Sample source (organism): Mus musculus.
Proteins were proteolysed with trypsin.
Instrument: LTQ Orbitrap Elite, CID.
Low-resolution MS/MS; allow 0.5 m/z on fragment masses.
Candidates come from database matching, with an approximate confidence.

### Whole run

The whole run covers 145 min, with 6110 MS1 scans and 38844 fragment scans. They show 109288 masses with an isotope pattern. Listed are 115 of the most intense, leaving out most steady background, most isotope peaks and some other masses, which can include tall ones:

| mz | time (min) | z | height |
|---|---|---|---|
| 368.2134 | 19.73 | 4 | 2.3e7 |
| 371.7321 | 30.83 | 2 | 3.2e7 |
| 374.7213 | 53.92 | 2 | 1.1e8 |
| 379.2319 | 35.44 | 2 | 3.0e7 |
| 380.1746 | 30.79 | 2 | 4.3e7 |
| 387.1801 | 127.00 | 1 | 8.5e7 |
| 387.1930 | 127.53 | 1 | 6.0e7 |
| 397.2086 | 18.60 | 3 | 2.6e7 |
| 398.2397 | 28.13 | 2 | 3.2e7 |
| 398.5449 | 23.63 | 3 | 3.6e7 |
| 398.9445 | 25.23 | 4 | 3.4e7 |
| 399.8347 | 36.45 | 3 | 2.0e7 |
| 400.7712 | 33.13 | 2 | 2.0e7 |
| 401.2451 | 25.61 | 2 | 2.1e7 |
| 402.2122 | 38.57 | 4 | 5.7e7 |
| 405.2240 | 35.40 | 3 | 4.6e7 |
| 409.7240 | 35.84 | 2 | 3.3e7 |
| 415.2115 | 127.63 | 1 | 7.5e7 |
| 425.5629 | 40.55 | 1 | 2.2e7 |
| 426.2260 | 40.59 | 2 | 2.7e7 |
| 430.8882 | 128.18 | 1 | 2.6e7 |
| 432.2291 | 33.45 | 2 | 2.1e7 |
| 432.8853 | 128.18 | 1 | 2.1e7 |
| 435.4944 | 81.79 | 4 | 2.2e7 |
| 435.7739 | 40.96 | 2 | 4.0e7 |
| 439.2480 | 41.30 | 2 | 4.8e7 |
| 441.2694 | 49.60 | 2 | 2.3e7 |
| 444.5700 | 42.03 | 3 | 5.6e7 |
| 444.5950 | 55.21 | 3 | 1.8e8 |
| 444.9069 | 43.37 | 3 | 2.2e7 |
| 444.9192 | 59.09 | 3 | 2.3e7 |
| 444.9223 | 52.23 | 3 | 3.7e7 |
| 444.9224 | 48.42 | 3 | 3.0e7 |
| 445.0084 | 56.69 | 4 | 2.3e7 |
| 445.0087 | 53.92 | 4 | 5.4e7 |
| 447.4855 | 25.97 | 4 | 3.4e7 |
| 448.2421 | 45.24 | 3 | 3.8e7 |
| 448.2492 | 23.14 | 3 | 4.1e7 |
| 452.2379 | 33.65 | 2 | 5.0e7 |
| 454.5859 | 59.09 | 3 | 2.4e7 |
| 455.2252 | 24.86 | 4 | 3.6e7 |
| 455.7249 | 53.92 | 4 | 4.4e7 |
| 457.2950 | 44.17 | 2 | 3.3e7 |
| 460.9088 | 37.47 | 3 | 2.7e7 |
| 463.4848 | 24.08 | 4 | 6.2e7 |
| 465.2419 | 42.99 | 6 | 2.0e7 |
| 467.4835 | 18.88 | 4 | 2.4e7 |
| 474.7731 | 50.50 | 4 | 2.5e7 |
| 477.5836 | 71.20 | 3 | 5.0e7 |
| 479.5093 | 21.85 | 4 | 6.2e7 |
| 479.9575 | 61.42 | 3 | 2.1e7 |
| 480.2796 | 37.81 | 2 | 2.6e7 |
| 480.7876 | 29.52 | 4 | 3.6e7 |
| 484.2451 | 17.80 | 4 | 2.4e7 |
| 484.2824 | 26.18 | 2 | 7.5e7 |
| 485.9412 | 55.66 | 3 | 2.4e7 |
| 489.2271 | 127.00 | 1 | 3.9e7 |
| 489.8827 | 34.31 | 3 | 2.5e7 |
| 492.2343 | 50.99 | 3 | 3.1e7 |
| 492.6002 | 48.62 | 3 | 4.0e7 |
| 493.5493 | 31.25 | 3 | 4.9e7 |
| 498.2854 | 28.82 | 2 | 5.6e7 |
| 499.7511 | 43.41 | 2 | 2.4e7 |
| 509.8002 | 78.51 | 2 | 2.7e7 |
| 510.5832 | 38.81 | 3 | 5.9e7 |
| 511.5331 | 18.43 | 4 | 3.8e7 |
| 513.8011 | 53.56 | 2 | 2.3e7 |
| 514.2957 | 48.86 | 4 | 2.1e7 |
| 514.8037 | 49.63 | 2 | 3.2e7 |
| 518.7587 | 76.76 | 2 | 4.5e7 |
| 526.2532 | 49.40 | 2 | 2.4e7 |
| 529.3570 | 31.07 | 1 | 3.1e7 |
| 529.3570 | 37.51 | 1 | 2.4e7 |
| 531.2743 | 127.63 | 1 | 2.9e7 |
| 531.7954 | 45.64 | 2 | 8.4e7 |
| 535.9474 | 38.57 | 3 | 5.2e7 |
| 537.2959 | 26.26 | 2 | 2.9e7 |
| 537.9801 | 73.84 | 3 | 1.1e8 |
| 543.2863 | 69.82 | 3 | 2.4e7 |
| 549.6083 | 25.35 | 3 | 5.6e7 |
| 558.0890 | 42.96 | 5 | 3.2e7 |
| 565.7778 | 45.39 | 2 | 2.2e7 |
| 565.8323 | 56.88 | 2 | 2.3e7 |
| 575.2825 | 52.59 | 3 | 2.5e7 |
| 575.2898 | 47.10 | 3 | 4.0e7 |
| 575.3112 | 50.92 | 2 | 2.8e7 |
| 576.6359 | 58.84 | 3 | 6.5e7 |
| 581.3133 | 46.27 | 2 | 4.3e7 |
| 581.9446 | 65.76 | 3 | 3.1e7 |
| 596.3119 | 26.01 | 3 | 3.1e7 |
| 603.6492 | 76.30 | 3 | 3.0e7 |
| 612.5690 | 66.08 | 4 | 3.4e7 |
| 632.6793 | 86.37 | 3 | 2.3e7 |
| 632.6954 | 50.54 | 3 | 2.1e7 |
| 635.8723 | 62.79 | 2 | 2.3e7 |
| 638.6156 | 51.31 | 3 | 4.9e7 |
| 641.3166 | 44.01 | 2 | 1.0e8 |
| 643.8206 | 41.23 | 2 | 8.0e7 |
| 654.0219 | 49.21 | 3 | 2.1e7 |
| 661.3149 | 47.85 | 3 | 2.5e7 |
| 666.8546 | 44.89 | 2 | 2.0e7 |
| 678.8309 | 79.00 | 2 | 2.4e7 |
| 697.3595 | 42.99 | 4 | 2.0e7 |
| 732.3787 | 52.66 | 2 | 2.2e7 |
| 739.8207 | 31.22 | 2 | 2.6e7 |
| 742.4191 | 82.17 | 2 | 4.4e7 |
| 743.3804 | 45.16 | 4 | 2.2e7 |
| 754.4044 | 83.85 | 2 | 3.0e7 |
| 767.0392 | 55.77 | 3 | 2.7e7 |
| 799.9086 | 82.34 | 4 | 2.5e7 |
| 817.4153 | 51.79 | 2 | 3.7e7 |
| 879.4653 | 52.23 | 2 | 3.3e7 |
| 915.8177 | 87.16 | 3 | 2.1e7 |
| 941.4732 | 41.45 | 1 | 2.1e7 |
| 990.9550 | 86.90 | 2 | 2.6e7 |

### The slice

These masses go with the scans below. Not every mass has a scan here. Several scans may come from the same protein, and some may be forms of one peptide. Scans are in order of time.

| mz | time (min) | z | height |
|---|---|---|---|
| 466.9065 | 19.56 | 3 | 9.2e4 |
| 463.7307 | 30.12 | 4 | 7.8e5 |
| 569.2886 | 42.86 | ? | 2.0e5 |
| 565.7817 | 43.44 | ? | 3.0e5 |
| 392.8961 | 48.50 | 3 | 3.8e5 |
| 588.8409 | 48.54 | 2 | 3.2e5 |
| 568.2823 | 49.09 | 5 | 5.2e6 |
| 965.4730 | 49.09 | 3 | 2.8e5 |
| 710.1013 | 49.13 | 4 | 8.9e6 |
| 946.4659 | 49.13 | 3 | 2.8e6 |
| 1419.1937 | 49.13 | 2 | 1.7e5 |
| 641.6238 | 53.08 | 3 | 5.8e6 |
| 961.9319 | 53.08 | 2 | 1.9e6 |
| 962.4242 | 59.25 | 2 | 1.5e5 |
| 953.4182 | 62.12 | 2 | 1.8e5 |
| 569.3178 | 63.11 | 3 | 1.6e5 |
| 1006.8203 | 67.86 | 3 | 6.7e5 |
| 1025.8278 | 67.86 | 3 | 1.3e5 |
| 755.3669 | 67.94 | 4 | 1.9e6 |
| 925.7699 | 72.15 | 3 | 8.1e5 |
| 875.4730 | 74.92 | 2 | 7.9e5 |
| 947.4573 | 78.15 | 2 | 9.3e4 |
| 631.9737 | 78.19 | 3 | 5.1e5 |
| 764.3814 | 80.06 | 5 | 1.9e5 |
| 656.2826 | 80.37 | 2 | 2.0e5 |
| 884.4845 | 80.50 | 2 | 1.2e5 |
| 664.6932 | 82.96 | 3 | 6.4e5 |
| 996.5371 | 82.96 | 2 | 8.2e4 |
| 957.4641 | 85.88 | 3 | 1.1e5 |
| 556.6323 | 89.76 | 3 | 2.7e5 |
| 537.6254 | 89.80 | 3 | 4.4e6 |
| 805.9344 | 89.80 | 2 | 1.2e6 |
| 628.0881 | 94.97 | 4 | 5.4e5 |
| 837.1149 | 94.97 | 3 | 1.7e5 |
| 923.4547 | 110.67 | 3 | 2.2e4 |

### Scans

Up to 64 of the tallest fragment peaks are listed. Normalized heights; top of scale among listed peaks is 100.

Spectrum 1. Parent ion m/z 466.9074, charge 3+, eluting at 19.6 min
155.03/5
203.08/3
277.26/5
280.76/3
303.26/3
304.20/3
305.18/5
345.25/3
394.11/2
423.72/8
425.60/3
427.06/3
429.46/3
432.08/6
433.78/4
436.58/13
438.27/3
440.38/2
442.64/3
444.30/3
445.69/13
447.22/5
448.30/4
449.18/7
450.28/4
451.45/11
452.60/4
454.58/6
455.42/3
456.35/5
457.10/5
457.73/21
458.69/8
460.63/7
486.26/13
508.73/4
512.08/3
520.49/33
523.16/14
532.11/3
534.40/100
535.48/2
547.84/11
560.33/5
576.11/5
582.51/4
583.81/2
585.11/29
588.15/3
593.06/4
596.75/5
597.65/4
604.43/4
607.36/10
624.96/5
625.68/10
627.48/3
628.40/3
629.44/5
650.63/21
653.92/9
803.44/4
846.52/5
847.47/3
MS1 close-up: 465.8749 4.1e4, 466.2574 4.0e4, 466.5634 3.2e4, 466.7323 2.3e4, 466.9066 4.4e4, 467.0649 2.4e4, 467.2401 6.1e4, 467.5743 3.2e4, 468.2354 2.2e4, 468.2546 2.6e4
Ranking:
- VMKH(cam)PTDLDASK: 0.65
- VMK(cam)HPTDLDASK: 0.15
The doubt is over which residue is modified.
Fragments explained for the first candidate: 203.08 a2; 305.18 y3; 423.72 y8^2+; 520.49 y9^2+; 547.84 b9^2+; 585.11 y10^2+; 650.63 y11^2+; 846.52 y8; 847.47 y8 13C

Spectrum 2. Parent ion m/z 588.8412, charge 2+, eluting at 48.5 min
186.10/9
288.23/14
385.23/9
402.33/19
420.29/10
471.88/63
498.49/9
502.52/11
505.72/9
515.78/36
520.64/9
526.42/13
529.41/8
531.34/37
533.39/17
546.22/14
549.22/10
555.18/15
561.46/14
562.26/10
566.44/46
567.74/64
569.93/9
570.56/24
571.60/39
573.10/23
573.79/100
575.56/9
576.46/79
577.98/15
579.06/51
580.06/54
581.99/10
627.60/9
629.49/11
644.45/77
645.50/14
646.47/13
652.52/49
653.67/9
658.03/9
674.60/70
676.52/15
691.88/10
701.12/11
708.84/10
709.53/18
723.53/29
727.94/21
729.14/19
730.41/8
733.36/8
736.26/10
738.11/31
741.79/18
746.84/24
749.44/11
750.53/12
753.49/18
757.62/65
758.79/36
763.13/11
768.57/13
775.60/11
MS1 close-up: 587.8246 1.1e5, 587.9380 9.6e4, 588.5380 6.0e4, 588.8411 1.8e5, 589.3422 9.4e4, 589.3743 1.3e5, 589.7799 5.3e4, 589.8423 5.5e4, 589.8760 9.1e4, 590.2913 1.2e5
Ranking:
- FSK(cam)ILENLR: 0.90
Peaks accounted for: 288.23 y2; 402.33 y3 or b3-H2O; 420.29 b3; 471.88 y7^2+; 531.34 y4; 533.39 b4; 580.06 parent-H2O^2+; 629.49 b5-NH3; 644.45 y5; 645.50 y5 13C; 757.62 y6; 758.79 y6 13C; 775.60 b6

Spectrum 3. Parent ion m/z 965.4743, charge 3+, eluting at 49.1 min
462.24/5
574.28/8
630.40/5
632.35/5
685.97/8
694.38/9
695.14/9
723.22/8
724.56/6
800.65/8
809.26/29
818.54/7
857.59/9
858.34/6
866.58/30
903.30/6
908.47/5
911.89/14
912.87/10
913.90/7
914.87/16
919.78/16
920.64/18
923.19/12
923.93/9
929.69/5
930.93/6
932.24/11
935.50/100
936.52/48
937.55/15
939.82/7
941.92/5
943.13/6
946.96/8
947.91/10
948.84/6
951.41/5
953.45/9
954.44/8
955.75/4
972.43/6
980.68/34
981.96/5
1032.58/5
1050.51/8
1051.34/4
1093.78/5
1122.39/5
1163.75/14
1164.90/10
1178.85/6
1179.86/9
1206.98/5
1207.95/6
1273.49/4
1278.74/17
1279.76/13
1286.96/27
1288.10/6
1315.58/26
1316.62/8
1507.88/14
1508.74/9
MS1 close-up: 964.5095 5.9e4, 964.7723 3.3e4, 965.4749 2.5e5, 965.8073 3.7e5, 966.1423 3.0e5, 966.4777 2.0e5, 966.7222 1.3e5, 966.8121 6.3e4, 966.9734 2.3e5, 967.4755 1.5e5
Ranking:
- HKTDLNH(cam)ENLKGGDDLDPNYVLSSR: 0.30
- HK(cam)TDLNHENLKGGDDLDPNYVLSSR: 0.10
- H(cam)KTDLNHENLKGGDDLDPNYVLSSR: 0.10
- (cam)-HKTDLNHENLKGGDDLDPNYVLSSR: 0.10
The doubt is over which residue is modified.
Fragments explained for the first candidate: 462.24 y4; 630.40 b10^2+; 694.38 b11^2+; 723.22 b12^2+; 724.56 y6; 809.26 b14^2+; 818.54 y15^2+; 857.59 b15-H2O^2+; 923.19 b16^2+ or y17-H2O^2+; 932.24 y17^2+; 935.50 y8; 936.52 y8 13C; 980.68 b17^2+; 1050.51 y9; 1051.34 y9 13C; 1093.78 y19^2+; 1163.75 y10; 1164.90 y10 13C; 1278.74 y11; 1279.76 y11 13C; 1315.58 y23^2+; 1507.88 y14; 1508.74 y14 13C

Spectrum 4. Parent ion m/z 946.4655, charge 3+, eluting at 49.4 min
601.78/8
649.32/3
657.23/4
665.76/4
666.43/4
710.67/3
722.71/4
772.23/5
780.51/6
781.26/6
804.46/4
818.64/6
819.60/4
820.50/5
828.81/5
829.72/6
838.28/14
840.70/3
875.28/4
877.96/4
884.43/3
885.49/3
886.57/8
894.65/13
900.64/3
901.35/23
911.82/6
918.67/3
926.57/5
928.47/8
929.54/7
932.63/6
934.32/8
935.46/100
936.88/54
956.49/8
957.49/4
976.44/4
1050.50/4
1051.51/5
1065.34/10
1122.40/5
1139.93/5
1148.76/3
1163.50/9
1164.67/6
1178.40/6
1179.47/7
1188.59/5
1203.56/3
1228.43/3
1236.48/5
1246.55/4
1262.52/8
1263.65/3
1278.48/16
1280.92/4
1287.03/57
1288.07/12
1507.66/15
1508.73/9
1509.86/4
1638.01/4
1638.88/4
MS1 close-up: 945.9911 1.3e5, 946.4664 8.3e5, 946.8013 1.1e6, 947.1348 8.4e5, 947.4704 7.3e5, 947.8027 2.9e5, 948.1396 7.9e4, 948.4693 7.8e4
Ranking:
- HKTDLNHENLKGGDDLDPNYVLSSR: 0.99
Peaks accounted for: 838.28 y7; 894.65 b16^2+; 935.46 y8; 1050.50 y9; 1065.34 y19^2+; 1163.50 y10; 1164.67 y10 13C; 1188.59 b21^2+; 1278.48 y11; 1287.03 y23^2+; 1507.66 y14; 1508.73 y14 13C

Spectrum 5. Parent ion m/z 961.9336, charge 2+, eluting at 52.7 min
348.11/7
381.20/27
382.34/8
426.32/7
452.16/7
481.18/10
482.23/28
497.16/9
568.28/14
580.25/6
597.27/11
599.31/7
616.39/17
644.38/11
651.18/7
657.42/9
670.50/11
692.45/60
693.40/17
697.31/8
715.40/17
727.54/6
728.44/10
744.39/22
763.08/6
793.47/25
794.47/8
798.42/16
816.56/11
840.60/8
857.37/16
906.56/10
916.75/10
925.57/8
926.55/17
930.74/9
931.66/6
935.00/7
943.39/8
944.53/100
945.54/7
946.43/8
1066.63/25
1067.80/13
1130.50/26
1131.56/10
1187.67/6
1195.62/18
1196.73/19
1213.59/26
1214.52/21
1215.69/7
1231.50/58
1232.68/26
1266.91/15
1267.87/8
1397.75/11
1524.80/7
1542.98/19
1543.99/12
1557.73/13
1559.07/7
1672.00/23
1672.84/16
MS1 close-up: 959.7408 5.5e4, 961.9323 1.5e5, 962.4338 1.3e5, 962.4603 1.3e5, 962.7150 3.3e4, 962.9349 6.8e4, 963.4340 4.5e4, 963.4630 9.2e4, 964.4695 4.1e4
Ranking:
- HNNC(cam)MAEC(cam)LTPTIYAK: 0.99
Peaks accounted for: 348.11 b3-H2O; 381.20 y3; 382.34 y3 13C; 616.39 b10^2+; 657.42 b5; 692.45 y6; 693.40 y6 13C; 715.40 b12^2+; 728.44 b6; 793.47 y7; 794.47 y7 13C; 857.37 b7; 906.56 y8; 1066.63 y9; 1067.80 y9 13C; 1130.50 b9; 1131.56 b9 13C; 1195.62 y10; 1213.59 b10-H2O; 1231.50 b10; 1232.68 b10 13C; 1397.75 y12; 1524.80 b13-H2O; 1557.73 y13

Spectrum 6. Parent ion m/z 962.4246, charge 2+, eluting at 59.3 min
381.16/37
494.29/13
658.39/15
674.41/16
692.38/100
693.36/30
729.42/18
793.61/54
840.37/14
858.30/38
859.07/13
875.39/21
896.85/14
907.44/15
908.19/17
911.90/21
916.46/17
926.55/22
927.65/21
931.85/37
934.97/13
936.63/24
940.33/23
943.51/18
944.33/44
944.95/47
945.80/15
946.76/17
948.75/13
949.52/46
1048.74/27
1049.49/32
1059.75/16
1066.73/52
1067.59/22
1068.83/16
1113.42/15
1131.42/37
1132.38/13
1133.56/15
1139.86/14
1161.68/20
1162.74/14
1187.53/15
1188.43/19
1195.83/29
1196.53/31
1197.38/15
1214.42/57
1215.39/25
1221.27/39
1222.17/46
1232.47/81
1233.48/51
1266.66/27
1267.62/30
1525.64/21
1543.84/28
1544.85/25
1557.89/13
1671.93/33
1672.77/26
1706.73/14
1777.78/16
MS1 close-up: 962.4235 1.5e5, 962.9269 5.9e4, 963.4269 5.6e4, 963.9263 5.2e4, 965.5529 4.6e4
Against scan 5, this peptide measures about 0.98 Da heavier. Shared peaks include that scan's y3, y6, y7 and y9.
Ranking:
- HNN(deam)C(cam)MAEC(cam)LTPTIYAK: 0.70
- HN(deam)NC(cam)MAEC(cam)LTPTIYAK: 0.30
The doubt is over which residue is modified.
Fragments explained for the first candidate: 381.16 y3; 494.29 y4; 674.41 y6-H2O; 692.38 y6; 693.36 y6 13C; 793.61 y7; 840.37 b7-H2O; 858.30 b7; 1066.73 y9; 1067.59 y9 13C; 1113.42 b9-H2O; 1131.42 b9; 1132.38 b9 13C; 1214.42 b10-H2O; 1215.39 b10-H2O 13C; 1232.47 b10; 1233.48 b10 13C; 1266.66 y11; 1525.64 b13-H2O; 1672.77 y14; 1706.73 b14; 1777.78 b15

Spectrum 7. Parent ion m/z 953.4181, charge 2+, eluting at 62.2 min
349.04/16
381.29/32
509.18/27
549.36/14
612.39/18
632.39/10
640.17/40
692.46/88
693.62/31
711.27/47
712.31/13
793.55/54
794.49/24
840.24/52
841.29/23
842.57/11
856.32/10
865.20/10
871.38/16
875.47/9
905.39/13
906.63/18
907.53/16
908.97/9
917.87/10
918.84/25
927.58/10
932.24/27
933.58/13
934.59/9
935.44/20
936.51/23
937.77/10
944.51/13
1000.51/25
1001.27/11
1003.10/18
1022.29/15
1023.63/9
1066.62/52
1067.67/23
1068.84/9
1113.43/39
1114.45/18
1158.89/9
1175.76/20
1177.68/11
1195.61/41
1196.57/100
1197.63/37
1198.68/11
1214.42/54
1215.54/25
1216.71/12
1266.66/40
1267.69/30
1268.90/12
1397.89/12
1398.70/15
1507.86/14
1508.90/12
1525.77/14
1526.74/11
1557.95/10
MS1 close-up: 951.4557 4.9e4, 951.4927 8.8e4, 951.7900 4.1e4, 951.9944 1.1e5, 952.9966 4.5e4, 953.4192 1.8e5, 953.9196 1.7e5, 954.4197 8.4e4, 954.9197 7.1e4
Ranking:
- HN(-nh3)NC(cam)MAEC(cam)LTPTIYAK: 0.40
- HNN(-nh3)C(cam)MAEC(cam)LTPTIYAK: 0.35
The doubt is over which residue is modified.
Fragments explained for the first candidate: 349.04 b3; 381.29 y3; 509.18 b4; 640.17 b5; 692.46 y6; 693.62 y6 13C; 711.27 b6; 712.31 b6 13C; 793.55 y7; 794.49 y7 13C; 840.24 b7; 841.29 b7 13C; 906.63 y8; 944.51 parent-H2O^2+; 1066.62 y9; 1067.67 y9 13C; 1113.43 b9; 1114.45 b9 13C; 1195.61 y10; 1214.42 b10; 1215.54 b10 13C; 1266.66 y11; 1267.69 y11 13C; 1525.77 b13; 1526.74 b13 13C

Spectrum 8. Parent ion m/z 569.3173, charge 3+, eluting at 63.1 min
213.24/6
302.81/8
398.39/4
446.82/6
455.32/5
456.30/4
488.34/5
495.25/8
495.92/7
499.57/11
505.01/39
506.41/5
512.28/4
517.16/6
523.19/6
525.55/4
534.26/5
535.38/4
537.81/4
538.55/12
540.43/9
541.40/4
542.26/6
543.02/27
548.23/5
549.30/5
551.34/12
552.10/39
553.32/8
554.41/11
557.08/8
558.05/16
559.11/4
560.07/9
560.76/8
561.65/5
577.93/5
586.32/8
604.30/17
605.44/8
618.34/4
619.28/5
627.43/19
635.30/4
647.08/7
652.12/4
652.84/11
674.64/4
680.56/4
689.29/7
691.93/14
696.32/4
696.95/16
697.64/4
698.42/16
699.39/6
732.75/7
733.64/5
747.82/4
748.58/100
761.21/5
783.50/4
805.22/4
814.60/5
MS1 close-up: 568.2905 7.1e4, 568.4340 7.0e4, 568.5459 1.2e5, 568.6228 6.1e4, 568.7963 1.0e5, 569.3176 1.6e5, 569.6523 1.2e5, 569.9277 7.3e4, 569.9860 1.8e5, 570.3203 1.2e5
Ranking:
- (cam)-GQDIKVPPPLPQFGR: 0.30
- GQD(cam)IKVPPPLPQFGR: 0.20
- GQDIK(cam)VPPPLPQFGR: 0.20
The doubt is over which residue is modified.
Fragments explained for the first candidate: 505.01 y9^2+; 543.02 b10-H2O^2+; 552.10 b10^2+; 554.41 y10^2+; 586.32 y5-H2O; 604.30 y5; 605.44 y5 13C; 698.42 b6; 814.60 y7

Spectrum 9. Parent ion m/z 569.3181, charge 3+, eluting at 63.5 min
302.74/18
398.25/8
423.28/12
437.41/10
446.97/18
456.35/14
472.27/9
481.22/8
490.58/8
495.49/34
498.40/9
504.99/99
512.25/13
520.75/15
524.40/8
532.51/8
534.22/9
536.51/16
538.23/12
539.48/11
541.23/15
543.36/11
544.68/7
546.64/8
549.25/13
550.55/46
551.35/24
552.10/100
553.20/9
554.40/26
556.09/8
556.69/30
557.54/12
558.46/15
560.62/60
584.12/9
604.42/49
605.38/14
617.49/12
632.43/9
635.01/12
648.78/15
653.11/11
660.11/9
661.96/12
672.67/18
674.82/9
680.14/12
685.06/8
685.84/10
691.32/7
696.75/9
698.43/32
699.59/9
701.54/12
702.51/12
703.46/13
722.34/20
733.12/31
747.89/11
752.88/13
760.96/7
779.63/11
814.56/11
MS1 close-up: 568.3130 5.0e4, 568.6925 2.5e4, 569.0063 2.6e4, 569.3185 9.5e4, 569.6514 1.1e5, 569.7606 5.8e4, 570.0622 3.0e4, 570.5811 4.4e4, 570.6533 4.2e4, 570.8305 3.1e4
Ranking:
- GQDIK(cam)VPPPLPQFGR: 0.60
- GQD(cam)IKVPPPLPQFGR: 0.10
The doubt is over which residue is modified.
Fragments explained for the first candidate: 398.25 b7^2+; 446.97 b8^2+; 456.35 y8^2+; 495.49 b9^2+; 504.99 y9^2+; 550.55 y14^3+; 552.10 b10^2+; 554.40 y10^2+; 604.42 y5; 605.38 y5 13C; 698.43 b6; 699.59 b6 13C; 703.46 y12^2+; 760.96 y13^2+; 814.56 y7

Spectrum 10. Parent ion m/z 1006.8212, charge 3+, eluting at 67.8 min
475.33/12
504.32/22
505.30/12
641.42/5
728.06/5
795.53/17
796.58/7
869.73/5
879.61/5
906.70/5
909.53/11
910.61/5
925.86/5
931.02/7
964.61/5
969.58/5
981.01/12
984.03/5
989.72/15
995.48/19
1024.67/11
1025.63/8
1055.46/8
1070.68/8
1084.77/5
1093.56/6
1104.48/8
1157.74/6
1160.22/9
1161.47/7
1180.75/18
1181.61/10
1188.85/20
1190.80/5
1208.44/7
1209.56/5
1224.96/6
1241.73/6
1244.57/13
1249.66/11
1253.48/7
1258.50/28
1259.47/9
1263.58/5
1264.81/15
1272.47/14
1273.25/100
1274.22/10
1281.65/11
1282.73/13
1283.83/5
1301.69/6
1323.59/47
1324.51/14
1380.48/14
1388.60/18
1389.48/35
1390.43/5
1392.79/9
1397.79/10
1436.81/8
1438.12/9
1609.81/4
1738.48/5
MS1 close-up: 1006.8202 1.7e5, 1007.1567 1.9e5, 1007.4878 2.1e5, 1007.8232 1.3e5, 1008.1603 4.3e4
Ranking:
- NKMTPSGYTLDQC(cam)IQTGVDNPGHPFIK: 0.99
Peaks accounted for: 475.33 b4; 504.32 y4; 795.53 y7; 796.58 y7 13C; 869.73 b15^2+; 879.61 b8; 909.53 y8; 910.61 y8 13C; 1024.67 y9; 1025.63 y9 13C; 1055.46 b19^2+; 1070.68 y19^2+; 1093.56 b10; 1180.75 y11 or y21^2+; 1208.44 b11; 1209.56 b11 13C; 1258.50 b23^2+; 1272.47 y23^2+; 1281.65 y12; 1323.59 y24^2+; 1380.48 b25^2+; 1388.60 y25^2+; 1392.79 y13-NH3; 1436.81 b26^2+; 1609.81 b14

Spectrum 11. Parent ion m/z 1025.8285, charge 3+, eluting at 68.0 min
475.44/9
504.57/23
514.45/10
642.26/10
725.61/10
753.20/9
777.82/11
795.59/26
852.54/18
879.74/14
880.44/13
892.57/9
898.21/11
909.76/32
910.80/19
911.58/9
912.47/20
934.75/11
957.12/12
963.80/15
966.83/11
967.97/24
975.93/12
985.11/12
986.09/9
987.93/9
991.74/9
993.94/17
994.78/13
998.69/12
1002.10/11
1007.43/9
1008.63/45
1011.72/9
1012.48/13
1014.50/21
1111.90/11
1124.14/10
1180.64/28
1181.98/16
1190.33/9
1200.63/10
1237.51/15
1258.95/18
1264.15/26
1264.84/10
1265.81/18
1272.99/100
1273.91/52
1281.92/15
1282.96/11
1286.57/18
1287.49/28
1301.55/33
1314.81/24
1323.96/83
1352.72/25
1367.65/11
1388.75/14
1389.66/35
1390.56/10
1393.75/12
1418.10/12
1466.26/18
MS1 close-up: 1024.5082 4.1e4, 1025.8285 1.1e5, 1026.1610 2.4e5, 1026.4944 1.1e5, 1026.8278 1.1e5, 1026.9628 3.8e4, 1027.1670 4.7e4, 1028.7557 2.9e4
Ranking:
- NK(cam)MTPSGYTLDQC(cam)IQTGVDNPGHPFIK: 0.20
- (cam)-NKMTPSGYTLDQC(cam)IQTGVDNPGHPFIK: 0.15
The doubt is over which residue is modified.
Fragments explained for the first candidate: 504.57 y4; 514.45 b4-H2O; 777.82 b13^2+; 795.59 y7; 898.21 b15^2+; 909.76 y8; 910.80 y8 13C; 963.80 y17^2+; 1265.81 b11; 1272.99 y23^2+; 1281.92 y12; 1282.96 y12 13C; 1388.75 y25^2+; 1393.75 b12

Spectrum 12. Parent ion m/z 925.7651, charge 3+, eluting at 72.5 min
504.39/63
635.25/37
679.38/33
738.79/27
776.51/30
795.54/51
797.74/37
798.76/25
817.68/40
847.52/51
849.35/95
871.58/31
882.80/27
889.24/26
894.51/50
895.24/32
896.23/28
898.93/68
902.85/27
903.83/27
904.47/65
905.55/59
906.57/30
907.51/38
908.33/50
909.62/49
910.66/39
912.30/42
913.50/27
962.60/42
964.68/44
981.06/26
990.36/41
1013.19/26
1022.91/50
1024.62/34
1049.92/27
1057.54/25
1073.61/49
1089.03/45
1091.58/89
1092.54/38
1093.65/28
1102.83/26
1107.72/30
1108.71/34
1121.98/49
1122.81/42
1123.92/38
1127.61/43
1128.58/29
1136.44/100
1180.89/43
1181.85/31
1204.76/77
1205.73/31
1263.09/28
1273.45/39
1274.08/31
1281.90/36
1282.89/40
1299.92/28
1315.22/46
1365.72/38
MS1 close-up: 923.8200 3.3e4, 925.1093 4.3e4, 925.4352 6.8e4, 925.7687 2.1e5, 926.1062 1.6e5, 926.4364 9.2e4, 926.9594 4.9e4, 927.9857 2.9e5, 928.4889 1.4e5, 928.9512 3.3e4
Ranking:
- M(ox)TPSGYTLDQ(-nh3)C(cam)IQTGVDNPGHPFIK: 0.20
- M(ox)TPSGYTLDQC(cam)IQ(-nh3)TGVDNPGHPFIK: 0.15
The doubt is over which residue is modified.
Fragments explained for the first candidate: 504.39 y4; 795.54 y7; 909.62 y8; 1024.62 y9; 1136.44 b21^2+; 1180.89 y11; 1181.85 y11 13C; 1281.90 y12

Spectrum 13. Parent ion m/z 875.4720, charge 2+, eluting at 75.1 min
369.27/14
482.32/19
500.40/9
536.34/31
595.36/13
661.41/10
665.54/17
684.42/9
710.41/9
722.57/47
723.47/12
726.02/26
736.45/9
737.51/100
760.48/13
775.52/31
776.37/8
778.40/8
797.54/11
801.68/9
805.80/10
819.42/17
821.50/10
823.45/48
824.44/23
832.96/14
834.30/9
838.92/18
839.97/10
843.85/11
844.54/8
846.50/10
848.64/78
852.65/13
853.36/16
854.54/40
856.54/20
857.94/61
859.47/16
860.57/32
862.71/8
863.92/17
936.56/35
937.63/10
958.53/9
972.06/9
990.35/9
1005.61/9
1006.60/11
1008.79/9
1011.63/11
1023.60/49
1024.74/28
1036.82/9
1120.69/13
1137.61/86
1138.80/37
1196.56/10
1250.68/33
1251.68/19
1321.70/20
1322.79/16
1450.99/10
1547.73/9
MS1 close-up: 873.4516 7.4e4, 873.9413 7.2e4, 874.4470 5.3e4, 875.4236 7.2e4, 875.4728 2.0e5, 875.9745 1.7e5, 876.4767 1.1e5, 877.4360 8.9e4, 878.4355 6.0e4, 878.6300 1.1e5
Ranking:
- LSVEALNSLTGEFK(cam)GK: 0.65
- LSVEALNSLTGEFKGK(cam): 0.05
The doubt is over which residue is modified.
Fragments explained for the first candidate: 482.32 b5-H2O; 500.40 b5; 536.34 y4; 595.36 b6-H2O; 661.41 y12^2+; 710.41 b7-NH3; 722.57 y6; 723.47 y6 13C; 726.02 y13^2+; 775.52 y14^2+; 823.45 y7; 824.44 y7 13C; 936.56 y8; 937.63 y8 13C; 1011.63 b10-NH3; 1023.60 y9; 1024.74 y9 13C; 1137.61 y10; 1138.80 y10 13C; 1196.56 b12-H2O; 1250.68 y11; 1251.68 y11 13C; 1321.70 y12; 1322.79 y12 13C

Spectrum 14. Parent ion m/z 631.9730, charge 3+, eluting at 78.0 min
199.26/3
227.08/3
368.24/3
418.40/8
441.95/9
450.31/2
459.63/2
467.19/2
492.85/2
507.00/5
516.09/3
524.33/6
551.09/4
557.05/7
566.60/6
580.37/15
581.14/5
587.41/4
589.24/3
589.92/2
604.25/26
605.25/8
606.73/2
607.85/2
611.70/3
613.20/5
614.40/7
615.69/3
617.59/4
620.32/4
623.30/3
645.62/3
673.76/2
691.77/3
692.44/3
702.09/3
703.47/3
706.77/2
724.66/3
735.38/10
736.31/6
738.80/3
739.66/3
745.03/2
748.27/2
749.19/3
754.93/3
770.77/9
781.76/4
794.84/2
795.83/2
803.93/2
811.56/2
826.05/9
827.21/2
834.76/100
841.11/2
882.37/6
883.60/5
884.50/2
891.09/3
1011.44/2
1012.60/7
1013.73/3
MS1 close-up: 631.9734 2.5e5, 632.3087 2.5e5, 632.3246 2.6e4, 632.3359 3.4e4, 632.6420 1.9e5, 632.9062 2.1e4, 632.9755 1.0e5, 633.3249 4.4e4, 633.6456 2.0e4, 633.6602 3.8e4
Ranking:
- LIQERGWEFMWNER: 0.99
Peaks accounted for: 199.26 a2; 418.40 y3; 441.95 y6^2+; 580.37 b9^2+; 604.25 y4; 605.25 y4 13C; 735.38 y5; 736.31 y5 13C; 770.77 y11^2+; 834.76 y12^2+; 891.09 y13^2+; 1011.44 y7; 1012.60 b8; 1013.73 b8 13C

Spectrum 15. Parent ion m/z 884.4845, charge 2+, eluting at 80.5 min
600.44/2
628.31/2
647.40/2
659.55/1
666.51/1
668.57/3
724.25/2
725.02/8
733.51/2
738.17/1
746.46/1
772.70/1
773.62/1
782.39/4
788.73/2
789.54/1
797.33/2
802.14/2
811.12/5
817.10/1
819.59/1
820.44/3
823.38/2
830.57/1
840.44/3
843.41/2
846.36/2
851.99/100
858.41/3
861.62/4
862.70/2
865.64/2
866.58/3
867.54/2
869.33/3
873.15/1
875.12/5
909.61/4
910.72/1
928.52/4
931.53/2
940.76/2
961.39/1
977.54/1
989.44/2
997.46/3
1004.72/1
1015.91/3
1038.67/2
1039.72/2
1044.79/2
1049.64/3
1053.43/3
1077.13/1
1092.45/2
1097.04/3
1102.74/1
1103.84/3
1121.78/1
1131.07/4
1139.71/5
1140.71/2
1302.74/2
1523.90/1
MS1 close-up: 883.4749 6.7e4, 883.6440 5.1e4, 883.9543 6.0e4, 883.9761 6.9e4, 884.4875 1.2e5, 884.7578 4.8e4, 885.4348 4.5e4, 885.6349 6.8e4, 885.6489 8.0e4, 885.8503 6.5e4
Ranking:
- RFC(cam)VGLQKIEEIFK at M+1: 0.30
Peaks accounted for: 647.40 y5-H2O; 861.62 b7; 862.70 b7 13C; 875.12 parent-H2O^2+

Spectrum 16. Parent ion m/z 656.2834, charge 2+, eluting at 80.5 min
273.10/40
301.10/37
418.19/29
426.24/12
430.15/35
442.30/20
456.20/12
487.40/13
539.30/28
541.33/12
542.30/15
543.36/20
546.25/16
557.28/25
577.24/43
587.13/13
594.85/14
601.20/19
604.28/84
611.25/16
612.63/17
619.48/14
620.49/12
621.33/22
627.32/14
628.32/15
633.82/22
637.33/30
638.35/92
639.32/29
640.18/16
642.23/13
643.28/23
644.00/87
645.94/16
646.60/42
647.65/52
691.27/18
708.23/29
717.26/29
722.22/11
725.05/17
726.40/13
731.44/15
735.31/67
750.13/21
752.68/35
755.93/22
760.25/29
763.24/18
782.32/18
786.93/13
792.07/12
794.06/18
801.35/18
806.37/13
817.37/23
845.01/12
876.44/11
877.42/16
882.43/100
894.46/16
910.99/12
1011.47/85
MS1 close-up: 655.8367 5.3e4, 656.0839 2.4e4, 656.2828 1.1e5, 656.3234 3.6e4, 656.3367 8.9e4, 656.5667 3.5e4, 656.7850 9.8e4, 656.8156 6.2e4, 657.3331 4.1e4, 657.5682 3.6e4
Against scan 14, this peptide measures about 582.34 Da lighter. Shared peaks include scan 14's y3, y4, y5 and y7. Shifted by that mass: scan 14's b8 to 430.15 (b3 here).
Ranking:
- (cam)-GWEFMWNER: 0.70
Peaks accounted for: 273.10 a2; 301.10 b2; 418.19 y3; 430.15 b3; 577.24 b4; 604.28 y4; 647.65 parent-H2O^2+; 708.23 b5; 717.26 y5-H2O; 735.31 y5; 876.44 b6-H2O; 882.43 y6; 894.46 b6; 1011.47 y7

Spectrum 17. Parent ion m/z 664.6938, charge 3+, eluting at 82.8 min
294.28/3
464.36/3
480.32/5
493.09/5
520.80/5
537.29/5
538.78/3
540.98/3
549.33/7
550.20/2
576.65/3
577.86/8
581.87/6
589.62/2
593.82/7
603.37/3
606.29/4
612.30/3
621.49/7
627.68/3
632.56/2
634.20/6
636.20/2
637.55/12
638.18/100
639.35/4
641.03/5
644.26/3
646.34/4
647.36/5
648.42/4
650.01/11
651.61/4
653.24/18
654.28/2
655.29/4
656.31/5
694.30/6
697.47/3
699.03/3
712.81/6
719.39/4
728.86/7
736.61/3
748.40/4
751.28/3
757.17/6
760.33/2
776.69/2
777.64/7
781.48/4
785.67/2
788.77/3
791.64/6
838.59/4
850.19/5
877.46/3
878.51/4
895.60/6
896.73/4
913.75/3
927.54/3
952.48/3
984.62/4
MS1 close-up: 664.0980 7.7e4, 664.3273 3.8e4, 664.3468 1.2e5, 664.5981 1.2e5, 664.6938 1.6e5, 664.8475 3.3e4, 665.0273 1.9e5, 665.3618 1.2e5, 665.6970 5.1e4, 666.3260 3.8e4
Ranking: unidentified

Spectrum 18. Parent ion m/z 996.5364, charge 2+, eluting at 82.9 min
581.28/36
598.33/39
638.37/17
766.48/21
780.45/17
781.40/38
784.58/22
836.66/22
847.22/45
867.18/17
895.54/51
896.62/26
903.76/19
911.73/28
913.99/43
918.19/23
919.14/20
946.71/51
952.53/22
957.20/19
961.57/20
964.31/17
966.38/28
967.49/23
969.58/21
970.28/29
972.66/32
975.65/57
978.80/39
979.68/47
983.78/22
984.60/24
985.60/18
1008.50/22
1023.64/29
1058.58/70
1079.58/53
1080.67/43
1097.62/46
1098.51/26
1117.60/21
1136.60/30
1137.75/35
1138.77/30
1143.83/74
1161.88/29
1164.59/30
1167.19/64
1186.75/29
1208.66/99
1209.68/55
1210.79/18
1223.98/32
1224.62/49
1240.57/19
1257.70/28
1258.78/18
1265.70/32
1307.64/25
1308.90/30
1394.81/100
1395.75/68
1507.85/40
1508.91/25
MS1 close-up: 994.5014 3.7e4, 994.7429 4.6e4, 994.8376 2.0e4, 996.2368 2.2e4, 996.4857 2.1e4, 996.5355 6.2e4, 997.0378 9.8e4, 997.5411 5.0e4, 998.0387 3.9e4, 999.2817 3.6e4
Ranking: no peptide assigned

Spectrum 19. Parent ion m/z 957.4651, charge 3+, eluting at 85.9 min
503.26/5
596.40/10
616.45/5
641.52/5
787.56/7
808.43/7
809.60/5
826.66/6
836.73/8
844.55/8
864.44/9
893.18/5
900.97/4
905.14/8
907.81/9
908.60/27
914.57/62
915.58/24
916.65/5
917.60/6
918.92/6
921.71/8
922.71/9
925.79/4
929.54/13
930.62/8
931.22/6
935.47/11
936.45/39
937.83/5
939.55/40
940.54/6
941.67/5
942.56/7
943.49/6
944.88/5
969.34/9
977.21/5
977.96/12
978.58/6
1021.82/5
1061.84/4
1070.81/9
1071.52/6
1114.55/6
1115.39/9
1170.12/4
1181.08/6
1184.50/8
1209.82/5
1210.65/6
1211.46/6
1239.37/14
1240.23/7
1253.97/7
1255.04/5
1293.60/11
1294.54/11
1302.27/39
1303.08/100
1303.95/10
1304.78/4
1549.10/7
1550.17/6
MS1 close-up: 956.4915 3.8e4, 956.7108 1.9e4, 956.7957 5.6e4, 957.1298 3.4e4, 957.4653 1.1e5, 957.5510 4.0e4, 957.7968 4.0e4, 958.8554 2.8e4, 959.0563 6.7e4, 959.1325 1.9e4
Ranking:
- AGHPFMWNEHLGYVLTCPSNLGTGLR: 0.90
Peaks accounted for: 503.26 y5; 836.73 y22^3+ or b23-H2O^3+; 900.97 y17^2+; 914.57 y9; 915.58 y9 13C; 1070.81 b19^2+; 1115.39 y20^2+; 1181.08 y21^2+; 1184.50 b21^2+; 1294.54 y23-H2O^2+ or y23-NH3^2+; 1303.08 y23^2+

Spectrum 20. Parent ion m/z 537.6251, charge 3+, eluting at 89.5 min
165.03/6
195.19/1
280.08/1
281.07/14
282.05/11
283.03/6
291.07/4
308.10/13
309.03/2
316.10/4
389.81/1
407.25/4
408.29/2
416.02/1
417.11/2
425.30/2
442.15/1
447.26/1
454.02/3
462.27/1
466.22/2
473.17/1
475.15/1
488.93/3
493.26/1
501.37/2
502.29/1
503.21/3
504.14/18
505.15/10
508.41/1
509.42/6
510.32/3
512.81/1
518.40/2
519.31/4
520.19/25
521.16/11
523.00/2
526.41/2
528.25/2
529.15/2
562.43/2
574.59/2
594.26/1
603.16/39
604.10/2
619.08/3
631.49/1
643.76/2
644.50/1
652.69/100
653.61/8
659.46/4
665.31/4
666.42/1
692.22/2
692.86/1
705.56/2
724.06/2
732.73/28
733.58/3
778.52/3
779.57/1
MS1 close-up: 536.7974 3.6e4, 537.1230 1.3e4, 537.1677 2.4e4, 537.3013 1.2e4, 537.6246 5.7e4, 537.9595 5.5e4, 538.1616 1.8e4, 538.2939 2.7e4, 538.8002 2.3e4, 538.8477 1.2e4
Ranking:
- FC(cam)VGLQKIEEIFK: 0.99
Peaks accounted for: 308.10 b2; 519.31 y4-NH3; 603.16 y10^2+ or b10^2+; 652.69 y11^2+; 659.46 b11^2+; 665.31 y5; 666.42 y5 13C; 732.73 y12^2+ or b12^2+; 778.52 y6; 779.57 y6 13C

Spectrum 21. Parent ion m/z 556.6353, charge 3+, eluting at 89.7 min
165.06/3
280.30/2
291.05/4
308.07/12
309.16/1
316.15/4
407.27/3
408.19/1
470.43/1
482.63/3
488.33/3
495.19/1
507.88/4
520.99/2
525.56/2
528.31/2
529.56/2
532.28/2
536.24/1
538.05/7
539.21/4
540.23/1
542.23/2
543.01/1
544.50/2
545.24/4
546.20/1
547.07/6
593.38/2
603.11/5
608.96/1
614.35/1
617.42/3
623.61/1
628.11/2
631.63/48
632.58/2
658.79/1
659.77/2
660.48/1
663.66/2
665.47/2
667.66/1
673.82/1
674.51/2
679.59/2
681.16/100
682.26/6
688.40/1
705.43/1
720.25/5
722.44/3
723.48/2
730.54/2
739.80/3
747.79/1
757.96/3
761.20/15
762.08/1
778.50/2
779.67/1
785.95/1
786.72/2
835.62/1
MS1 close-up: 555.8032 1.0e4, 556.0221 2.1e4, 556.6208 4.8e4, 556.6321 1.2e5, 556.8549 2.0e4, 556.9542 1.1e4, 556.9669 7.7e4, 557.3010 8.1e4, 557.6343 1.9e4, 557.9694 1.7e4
Ranking:
- FC(cam)VGLQK(cam)IEEIFK: 0.30
- FC(cam)VGLQKIEE(cam)IFK: 0.25
- FC(cam)VGLQKIE(cam)EIFK: 0.10
- FC(cam)VGLQKIEEIFK(cam): 0.05
The doubt is over which residue is modified.
Fragments explained for the first candidate: 308.07 b2; 603.11 y9^2+; 631.63 y10^2+ or b10^2+; 665.47 y5; 681.16 y11^2+; 761.20 y12^2+; 778.50 y6; 779.67 y6 13C

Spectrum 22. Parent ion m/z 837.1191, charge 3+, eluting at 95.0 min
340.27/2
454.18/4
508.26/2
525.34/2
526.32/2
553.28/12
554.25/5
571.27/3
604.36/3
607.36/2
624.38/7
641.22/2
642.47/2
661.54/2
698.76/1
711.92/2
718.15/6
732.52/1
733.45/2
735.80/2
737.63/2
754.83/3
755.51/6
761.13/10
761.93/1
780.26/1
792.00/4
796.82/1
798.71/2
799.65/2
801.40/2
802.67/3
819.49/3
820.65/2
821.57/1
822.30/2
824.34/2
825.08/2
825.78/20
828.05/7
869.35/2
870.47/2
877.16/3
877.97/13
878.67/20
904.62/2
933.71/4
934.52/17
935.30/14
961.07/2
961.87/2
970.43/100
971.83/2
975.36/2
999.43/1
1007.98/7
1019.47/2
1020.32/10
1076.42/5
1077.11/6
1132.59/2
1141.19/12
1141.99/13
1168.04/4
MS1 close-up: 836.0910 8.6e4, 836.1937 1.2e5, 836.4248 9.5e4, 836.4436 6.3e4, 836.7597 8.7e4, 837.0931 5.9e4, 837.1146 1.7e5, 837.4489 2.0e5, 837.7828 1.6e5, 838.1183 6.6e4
Ranking:
- EVENVAITALEGLKGDLAGRYYK: 0.90
Peaks accounted for: 454.18 b4-H2O; 553.28 b5-H2O; 571.27 b5; 624.38 b6-H2O; 755.51 b7; 761.13 y21^3+; 792.00 y14^2+; 870.47 y7; 877.16 b17^2+; 877.97 y16^2+; 934.52 y17^2+; 970.43 y18^2+; 1141.19 y21^2+

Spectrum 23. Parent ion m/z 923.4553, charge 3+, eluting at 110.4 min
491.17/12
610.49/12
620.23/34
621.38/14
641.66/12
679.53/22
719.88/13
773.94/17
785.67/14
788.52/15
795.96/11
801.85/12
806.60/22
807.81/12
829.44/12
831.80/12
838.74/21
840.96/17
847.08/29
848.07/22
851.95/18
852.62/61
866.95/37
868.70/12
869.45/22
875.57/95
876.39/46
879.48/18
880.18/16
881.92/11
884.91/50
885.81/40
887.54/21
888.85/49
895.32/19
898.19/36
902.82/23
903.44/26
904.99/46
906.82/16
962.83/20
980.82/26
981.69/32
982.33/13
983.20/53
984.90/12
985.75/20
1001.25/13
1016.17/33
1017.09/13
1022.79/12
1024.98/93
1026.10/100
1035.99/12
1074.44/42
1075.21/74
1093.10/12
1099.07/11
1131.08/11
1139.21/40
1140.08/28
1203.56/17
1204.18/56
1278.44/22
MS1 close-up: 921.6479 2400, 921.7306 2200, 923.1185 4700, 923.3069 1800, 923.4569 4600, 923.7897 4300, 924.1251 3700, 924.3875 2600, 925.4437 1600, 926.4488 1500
Ranking:
- (carb)-ATFEEVSVLGFEEFDKAVKEHEGK: 0.35
Peaks accounted for: 847.08 y14^2+; 851.95 y22^3+; 875.57 y15^2+; 981.69 y17^2+; 1024.98 y18^2+; 1074.44 y19^2+; 1139.21 y20^2+; 1203.56 y21^2+

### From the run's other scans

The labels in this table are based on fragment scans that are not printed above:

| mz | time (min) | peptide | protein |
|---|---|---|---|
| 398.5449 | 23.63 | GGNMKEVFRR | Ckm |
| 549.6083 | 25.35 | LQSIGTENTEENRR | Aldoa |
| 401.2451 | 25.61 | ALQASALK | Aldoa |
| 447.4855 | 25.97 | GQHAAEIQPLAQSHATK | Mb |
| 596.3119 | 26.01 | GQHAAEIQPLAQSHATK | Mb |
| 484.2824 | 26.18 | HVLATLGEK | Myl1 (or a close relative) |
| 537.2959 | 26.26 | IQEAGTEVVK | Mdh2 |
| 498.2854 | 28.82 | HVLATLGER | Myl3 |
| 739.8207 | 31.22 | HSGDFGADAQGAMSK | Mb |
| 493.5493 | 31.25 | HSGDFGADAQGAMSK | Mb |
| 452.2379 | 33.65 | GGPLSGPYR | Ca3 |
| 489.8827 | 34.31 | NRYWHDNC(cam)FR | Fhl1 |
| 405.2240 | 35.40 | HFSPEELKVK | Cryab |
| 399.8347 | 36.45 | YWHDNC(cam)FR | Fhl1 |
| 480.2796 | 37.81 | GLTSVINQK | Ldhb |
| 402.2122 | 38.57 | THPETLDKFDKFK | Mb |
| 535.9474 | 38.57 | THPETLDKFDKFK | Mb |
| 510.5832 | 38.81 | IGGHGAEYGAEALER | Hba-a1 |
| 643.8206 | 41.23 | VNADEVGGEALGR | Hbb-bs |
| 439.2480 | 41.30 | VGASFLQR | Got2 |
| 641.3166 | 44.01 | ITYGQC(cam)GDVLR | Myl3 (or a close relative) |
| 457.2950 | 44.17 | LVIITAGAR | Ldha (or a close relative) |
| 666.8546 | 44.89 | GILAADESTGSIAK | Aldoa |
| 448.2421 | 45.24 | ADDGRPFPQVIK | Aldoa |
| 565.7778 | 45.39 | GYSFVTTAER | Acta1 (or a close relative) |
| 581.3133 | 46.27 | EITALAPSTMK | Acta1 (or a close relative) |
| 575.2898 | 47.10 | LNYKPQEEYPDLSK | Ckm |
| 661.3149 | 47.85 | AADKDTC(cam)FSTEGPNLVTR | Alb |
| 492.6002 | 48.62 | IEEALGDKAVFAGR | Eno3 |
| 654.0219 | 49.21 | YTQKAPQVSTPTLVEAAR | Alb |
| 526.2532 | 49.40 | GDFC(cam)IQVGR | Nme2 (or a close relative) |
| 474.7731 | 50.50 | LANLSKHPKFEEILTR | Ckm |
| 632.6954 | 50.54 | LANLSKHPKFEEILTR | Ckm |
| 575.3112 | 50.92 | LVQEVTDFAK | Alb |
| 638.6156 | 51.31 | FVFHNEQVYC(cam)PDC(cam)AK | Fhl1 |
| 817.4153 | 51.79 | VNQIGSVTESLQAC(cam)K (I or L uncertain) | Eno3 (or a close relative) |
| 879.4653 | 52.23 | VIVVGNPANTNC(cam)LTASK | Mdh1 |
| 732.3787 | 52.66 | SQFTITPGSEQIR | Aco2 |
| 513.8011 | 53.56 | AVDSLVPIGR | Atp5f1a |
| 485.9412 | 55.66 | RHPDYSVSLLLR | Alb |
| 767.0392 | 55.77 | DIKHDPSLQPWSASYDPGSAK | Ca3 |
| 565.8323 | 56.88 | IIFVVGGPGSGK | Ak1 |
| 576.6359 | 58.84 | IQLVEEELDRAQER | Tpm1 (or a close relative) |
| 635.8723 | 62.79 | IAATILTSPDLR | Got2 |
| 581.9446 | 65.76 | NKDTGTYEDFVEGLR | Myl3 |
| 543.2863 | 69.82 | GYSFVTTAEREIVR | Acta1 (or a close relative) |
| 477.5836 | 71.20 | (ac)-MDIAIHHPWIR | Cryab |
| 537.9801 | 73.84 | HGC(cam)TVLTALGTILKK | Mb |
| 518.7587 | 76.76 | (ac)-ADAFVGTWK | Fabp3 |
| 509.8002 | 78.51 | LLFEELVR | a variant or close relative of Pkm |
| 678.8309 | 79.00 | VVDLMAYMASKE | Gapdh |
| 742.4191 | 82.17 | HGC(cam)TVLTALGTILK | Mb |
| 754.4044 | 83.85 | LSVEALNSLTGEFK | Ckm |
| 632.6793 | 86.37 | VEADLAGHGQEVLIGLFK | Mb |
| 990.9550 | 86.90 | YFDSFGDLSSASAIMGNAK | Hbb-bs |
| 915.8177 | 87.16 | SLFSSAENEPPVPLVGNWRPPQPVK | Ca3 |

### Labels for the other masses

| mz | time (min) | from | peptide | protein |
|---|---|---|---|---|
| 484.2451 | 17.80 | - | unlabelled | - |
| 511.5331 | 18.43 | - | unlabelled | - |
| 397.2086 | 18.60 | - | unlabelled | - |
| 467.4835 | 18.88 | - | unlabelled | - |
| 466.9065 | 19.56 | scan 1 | VMKH(cam)PTDLDASK (uncertain) | Ckmt2, if the peptide is right |
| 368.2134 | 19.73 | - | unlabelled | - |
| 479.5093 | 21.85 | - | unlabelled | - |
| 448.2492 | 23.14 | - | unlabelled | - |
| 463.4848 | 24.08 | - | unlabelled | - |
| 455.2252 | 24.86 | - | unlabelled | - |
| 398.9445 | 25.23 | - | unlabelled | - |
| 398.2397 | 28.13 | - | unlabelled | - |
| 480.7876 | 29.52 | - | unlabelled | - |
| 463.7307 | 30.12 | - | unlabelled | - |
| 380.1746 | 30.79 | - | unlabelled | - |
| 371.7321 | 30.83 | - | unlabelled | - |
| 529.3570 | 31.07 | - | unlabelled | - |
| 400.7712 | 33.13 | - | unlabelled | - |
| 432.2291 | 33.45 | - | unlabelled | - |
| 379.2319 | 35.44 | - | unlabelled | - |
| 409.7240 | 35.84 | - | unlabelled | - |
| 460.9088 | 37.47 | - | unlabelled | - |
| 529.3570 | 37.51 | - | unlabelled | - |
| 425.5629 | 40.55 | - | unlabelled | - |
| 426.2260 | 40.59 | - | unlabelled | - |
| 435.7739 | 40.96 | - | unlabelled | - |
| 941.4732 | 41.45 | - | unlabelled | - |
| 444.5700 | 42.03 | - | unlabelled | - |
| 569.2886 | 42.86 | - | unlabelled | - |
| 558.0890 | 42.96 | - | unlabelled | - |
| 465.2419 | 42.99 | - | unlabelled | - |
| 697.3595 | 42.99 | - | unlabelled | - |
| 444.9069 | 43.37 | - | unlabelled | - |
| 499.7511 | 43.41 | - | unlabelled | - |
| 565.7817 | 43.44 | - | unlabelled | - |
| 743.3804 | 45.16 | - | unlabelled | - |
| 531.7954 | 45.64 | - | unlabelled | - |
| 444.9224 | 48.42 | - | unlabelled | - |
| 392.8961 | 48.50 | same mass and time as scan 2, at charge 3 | FSK(cam)ILENLR | Ckmt2 |
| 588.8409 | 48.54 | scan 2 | FSK(cam)ILENLR | Ckmt2 |
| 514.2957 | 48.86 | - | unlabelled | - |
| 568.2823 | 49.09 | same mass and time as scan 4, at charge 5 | HKTDLNHENLKGGDDLDPNYVLSSR | Ckm |
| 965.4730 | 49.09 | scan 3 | HKTDLNH(cam)ENLKGGDDLDPNYVLSSR (only a guess) | Ckm, if the peptide is right |
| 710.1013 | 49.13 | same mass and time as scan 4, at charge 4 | HKTDLNHENLKGGDDLDPNYVLSSR | Ckm |
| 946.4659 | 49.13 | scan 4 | HKTDLNHENLKGGDDLDPNYVLSSR | Ckm |
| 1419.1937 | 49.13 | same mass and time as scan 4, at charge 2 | HKTDLNHENLKGGDDLDPNYVLSSR | Ckm |
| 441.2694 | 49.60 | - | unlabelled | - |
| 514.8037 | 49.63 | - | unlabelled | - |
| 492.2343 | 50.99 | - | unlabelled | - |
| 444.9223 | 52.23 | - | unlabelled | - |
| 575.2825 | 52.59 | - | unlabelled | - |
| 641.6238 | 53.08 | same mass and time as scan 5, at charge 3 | HNNC(cam)MAEC(cam)LTPTIYAK | Ckmt2 |
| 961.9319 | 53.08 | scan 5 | HNNC(cam)MAEC(cam)LTPTIYAK | Ckmt2 |
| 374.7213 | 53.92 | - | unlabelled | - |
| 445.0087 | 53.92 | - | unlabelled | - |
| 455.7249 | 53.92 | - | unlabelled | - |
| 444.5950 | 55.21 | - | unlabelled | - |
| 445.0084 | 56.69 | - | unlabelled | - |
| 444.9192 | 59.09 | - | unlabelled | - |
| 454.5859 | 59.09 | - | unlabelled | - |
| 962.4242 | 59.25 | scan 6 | HNN(deam)C(cam)MAEC(cam)LTPTIYAK (site uncertain) | Ckmt2 |
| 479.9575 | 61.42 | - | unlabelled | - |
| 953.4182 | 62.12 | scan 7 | HN(-nh3)NC(cam)MAEC(cam)LTPTIYAK (only a guess) | Ckmt2, if the peptide is right |
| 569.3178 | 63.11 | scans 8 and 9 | GQDIK(cam)VPPPLPQFGR (uncertain) | Ckmt2, if the peptide is right |
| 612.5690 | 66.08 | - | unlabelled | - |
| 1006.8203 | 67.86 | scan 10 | NKMTPSGYTLDQC(cam)IQTGVDNPGHPFIK | Ckmt2 |
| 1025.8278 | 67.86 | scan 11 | NK(cam)MTPSGYTLDQC(cam)IQTGVDNPGHPFIK (only a guess) | Ckmt2, if the peptide is right |
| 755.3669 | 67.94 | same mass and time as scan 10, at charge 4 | NKMTPSGYTLDQC(cam)IQTGVDNPGHPFIK | Ckmt2 |
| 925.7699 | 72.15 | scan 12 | M(ox)TPSGYTLDQ(-nh3)C(cam)IQTGVDNPGHPFIK (only a guess) | Ckmt2, if the peptide is right |
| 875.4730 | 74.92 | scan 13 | LSVEALNSLTGEFK(cam)GK (uncertain) | Ckm, if the peptide is right |
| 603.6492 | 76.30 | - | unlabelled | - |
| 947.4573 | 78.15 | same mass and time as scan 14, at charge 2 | LIQERGWEFMWNER | Ckmt2 (or a close relative) |
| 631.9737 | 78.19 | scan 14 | LIQERGWEFMWNER | Ckmt2 (or a close relative) |
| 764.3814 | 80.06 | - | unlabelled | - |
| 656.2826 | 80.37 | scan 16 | (cam)-GWEFMWNER (uncertain) | Ckmt2 (or a close relative), if the peptide is right |
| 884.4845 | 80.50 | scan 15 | RFC(cam)VGLQKIEEIFK at M+1 (only a guess) | Ckm, if the peptide is right |
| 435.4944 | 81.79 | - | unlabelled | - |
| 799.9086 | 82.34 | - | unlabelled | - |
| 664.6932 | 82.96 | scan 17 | unlabelled | - |
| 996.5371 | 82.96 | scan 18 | unlabelled | - |
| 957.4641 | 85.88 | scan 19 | AGHPFMWNEHLGYVLTCPSNLGTGLR | Ckm |
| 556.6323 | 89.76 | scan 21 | FC(cam)VGLQK(cam)IEEIFK (only a guess) | Ckm, if the peptide is right |
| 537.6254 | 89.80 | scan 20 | FC(cam)VGLQKIEEIFK | Ckm |
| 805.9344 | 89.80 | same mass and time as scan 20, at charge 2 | FC(cam)VGLQKIEEIFK | Ckm |
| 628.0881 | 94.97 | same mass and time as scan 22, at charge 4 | EVENVAITALEGLKGDLAGRYYK | Ckmt2 |
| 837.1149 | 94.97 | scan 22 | EVENVAITALEGLKGDLAGRYYK | Ckmt2 |
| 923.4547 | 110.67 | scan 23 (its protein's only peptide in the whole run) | (carb)-ATFEEVSVLGFEEFDKAVKEHEGK (only a guess) | Txndc17, if the peptide is right (rests on one peptide) |
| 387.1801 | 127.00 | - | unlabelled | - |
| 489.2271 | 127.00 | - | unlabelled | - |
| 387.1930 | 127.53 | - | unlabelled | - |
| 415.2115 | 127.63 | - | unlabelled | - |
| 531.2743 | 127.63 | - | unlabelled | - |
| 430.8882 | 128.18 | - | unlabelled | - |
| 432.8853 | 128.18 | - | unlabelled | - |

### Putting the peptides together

- Scans 2, 5, 6, 10, 14 and 22: 5 peptides of Creatine kinase S-type, mitochondrial (Ckmt2, Q6P8J7). These scans cover residues 60-75, 78-104, 187-209, 297-310 and 342-350 of its 419 residues. 1 of the peptides could also come from a close relative. Scans 1, 7, 8, 9, 11, 12 and 16 may belong here too.
- Scans 4, 19 and 20: 3 peptides of Creatine kinase M-type (Ckm, P07310). These scans cover residues 106-130, 253-265 and 267-292 of its 381 residues. Scans 3, 13, 15 and 21 may belong here too.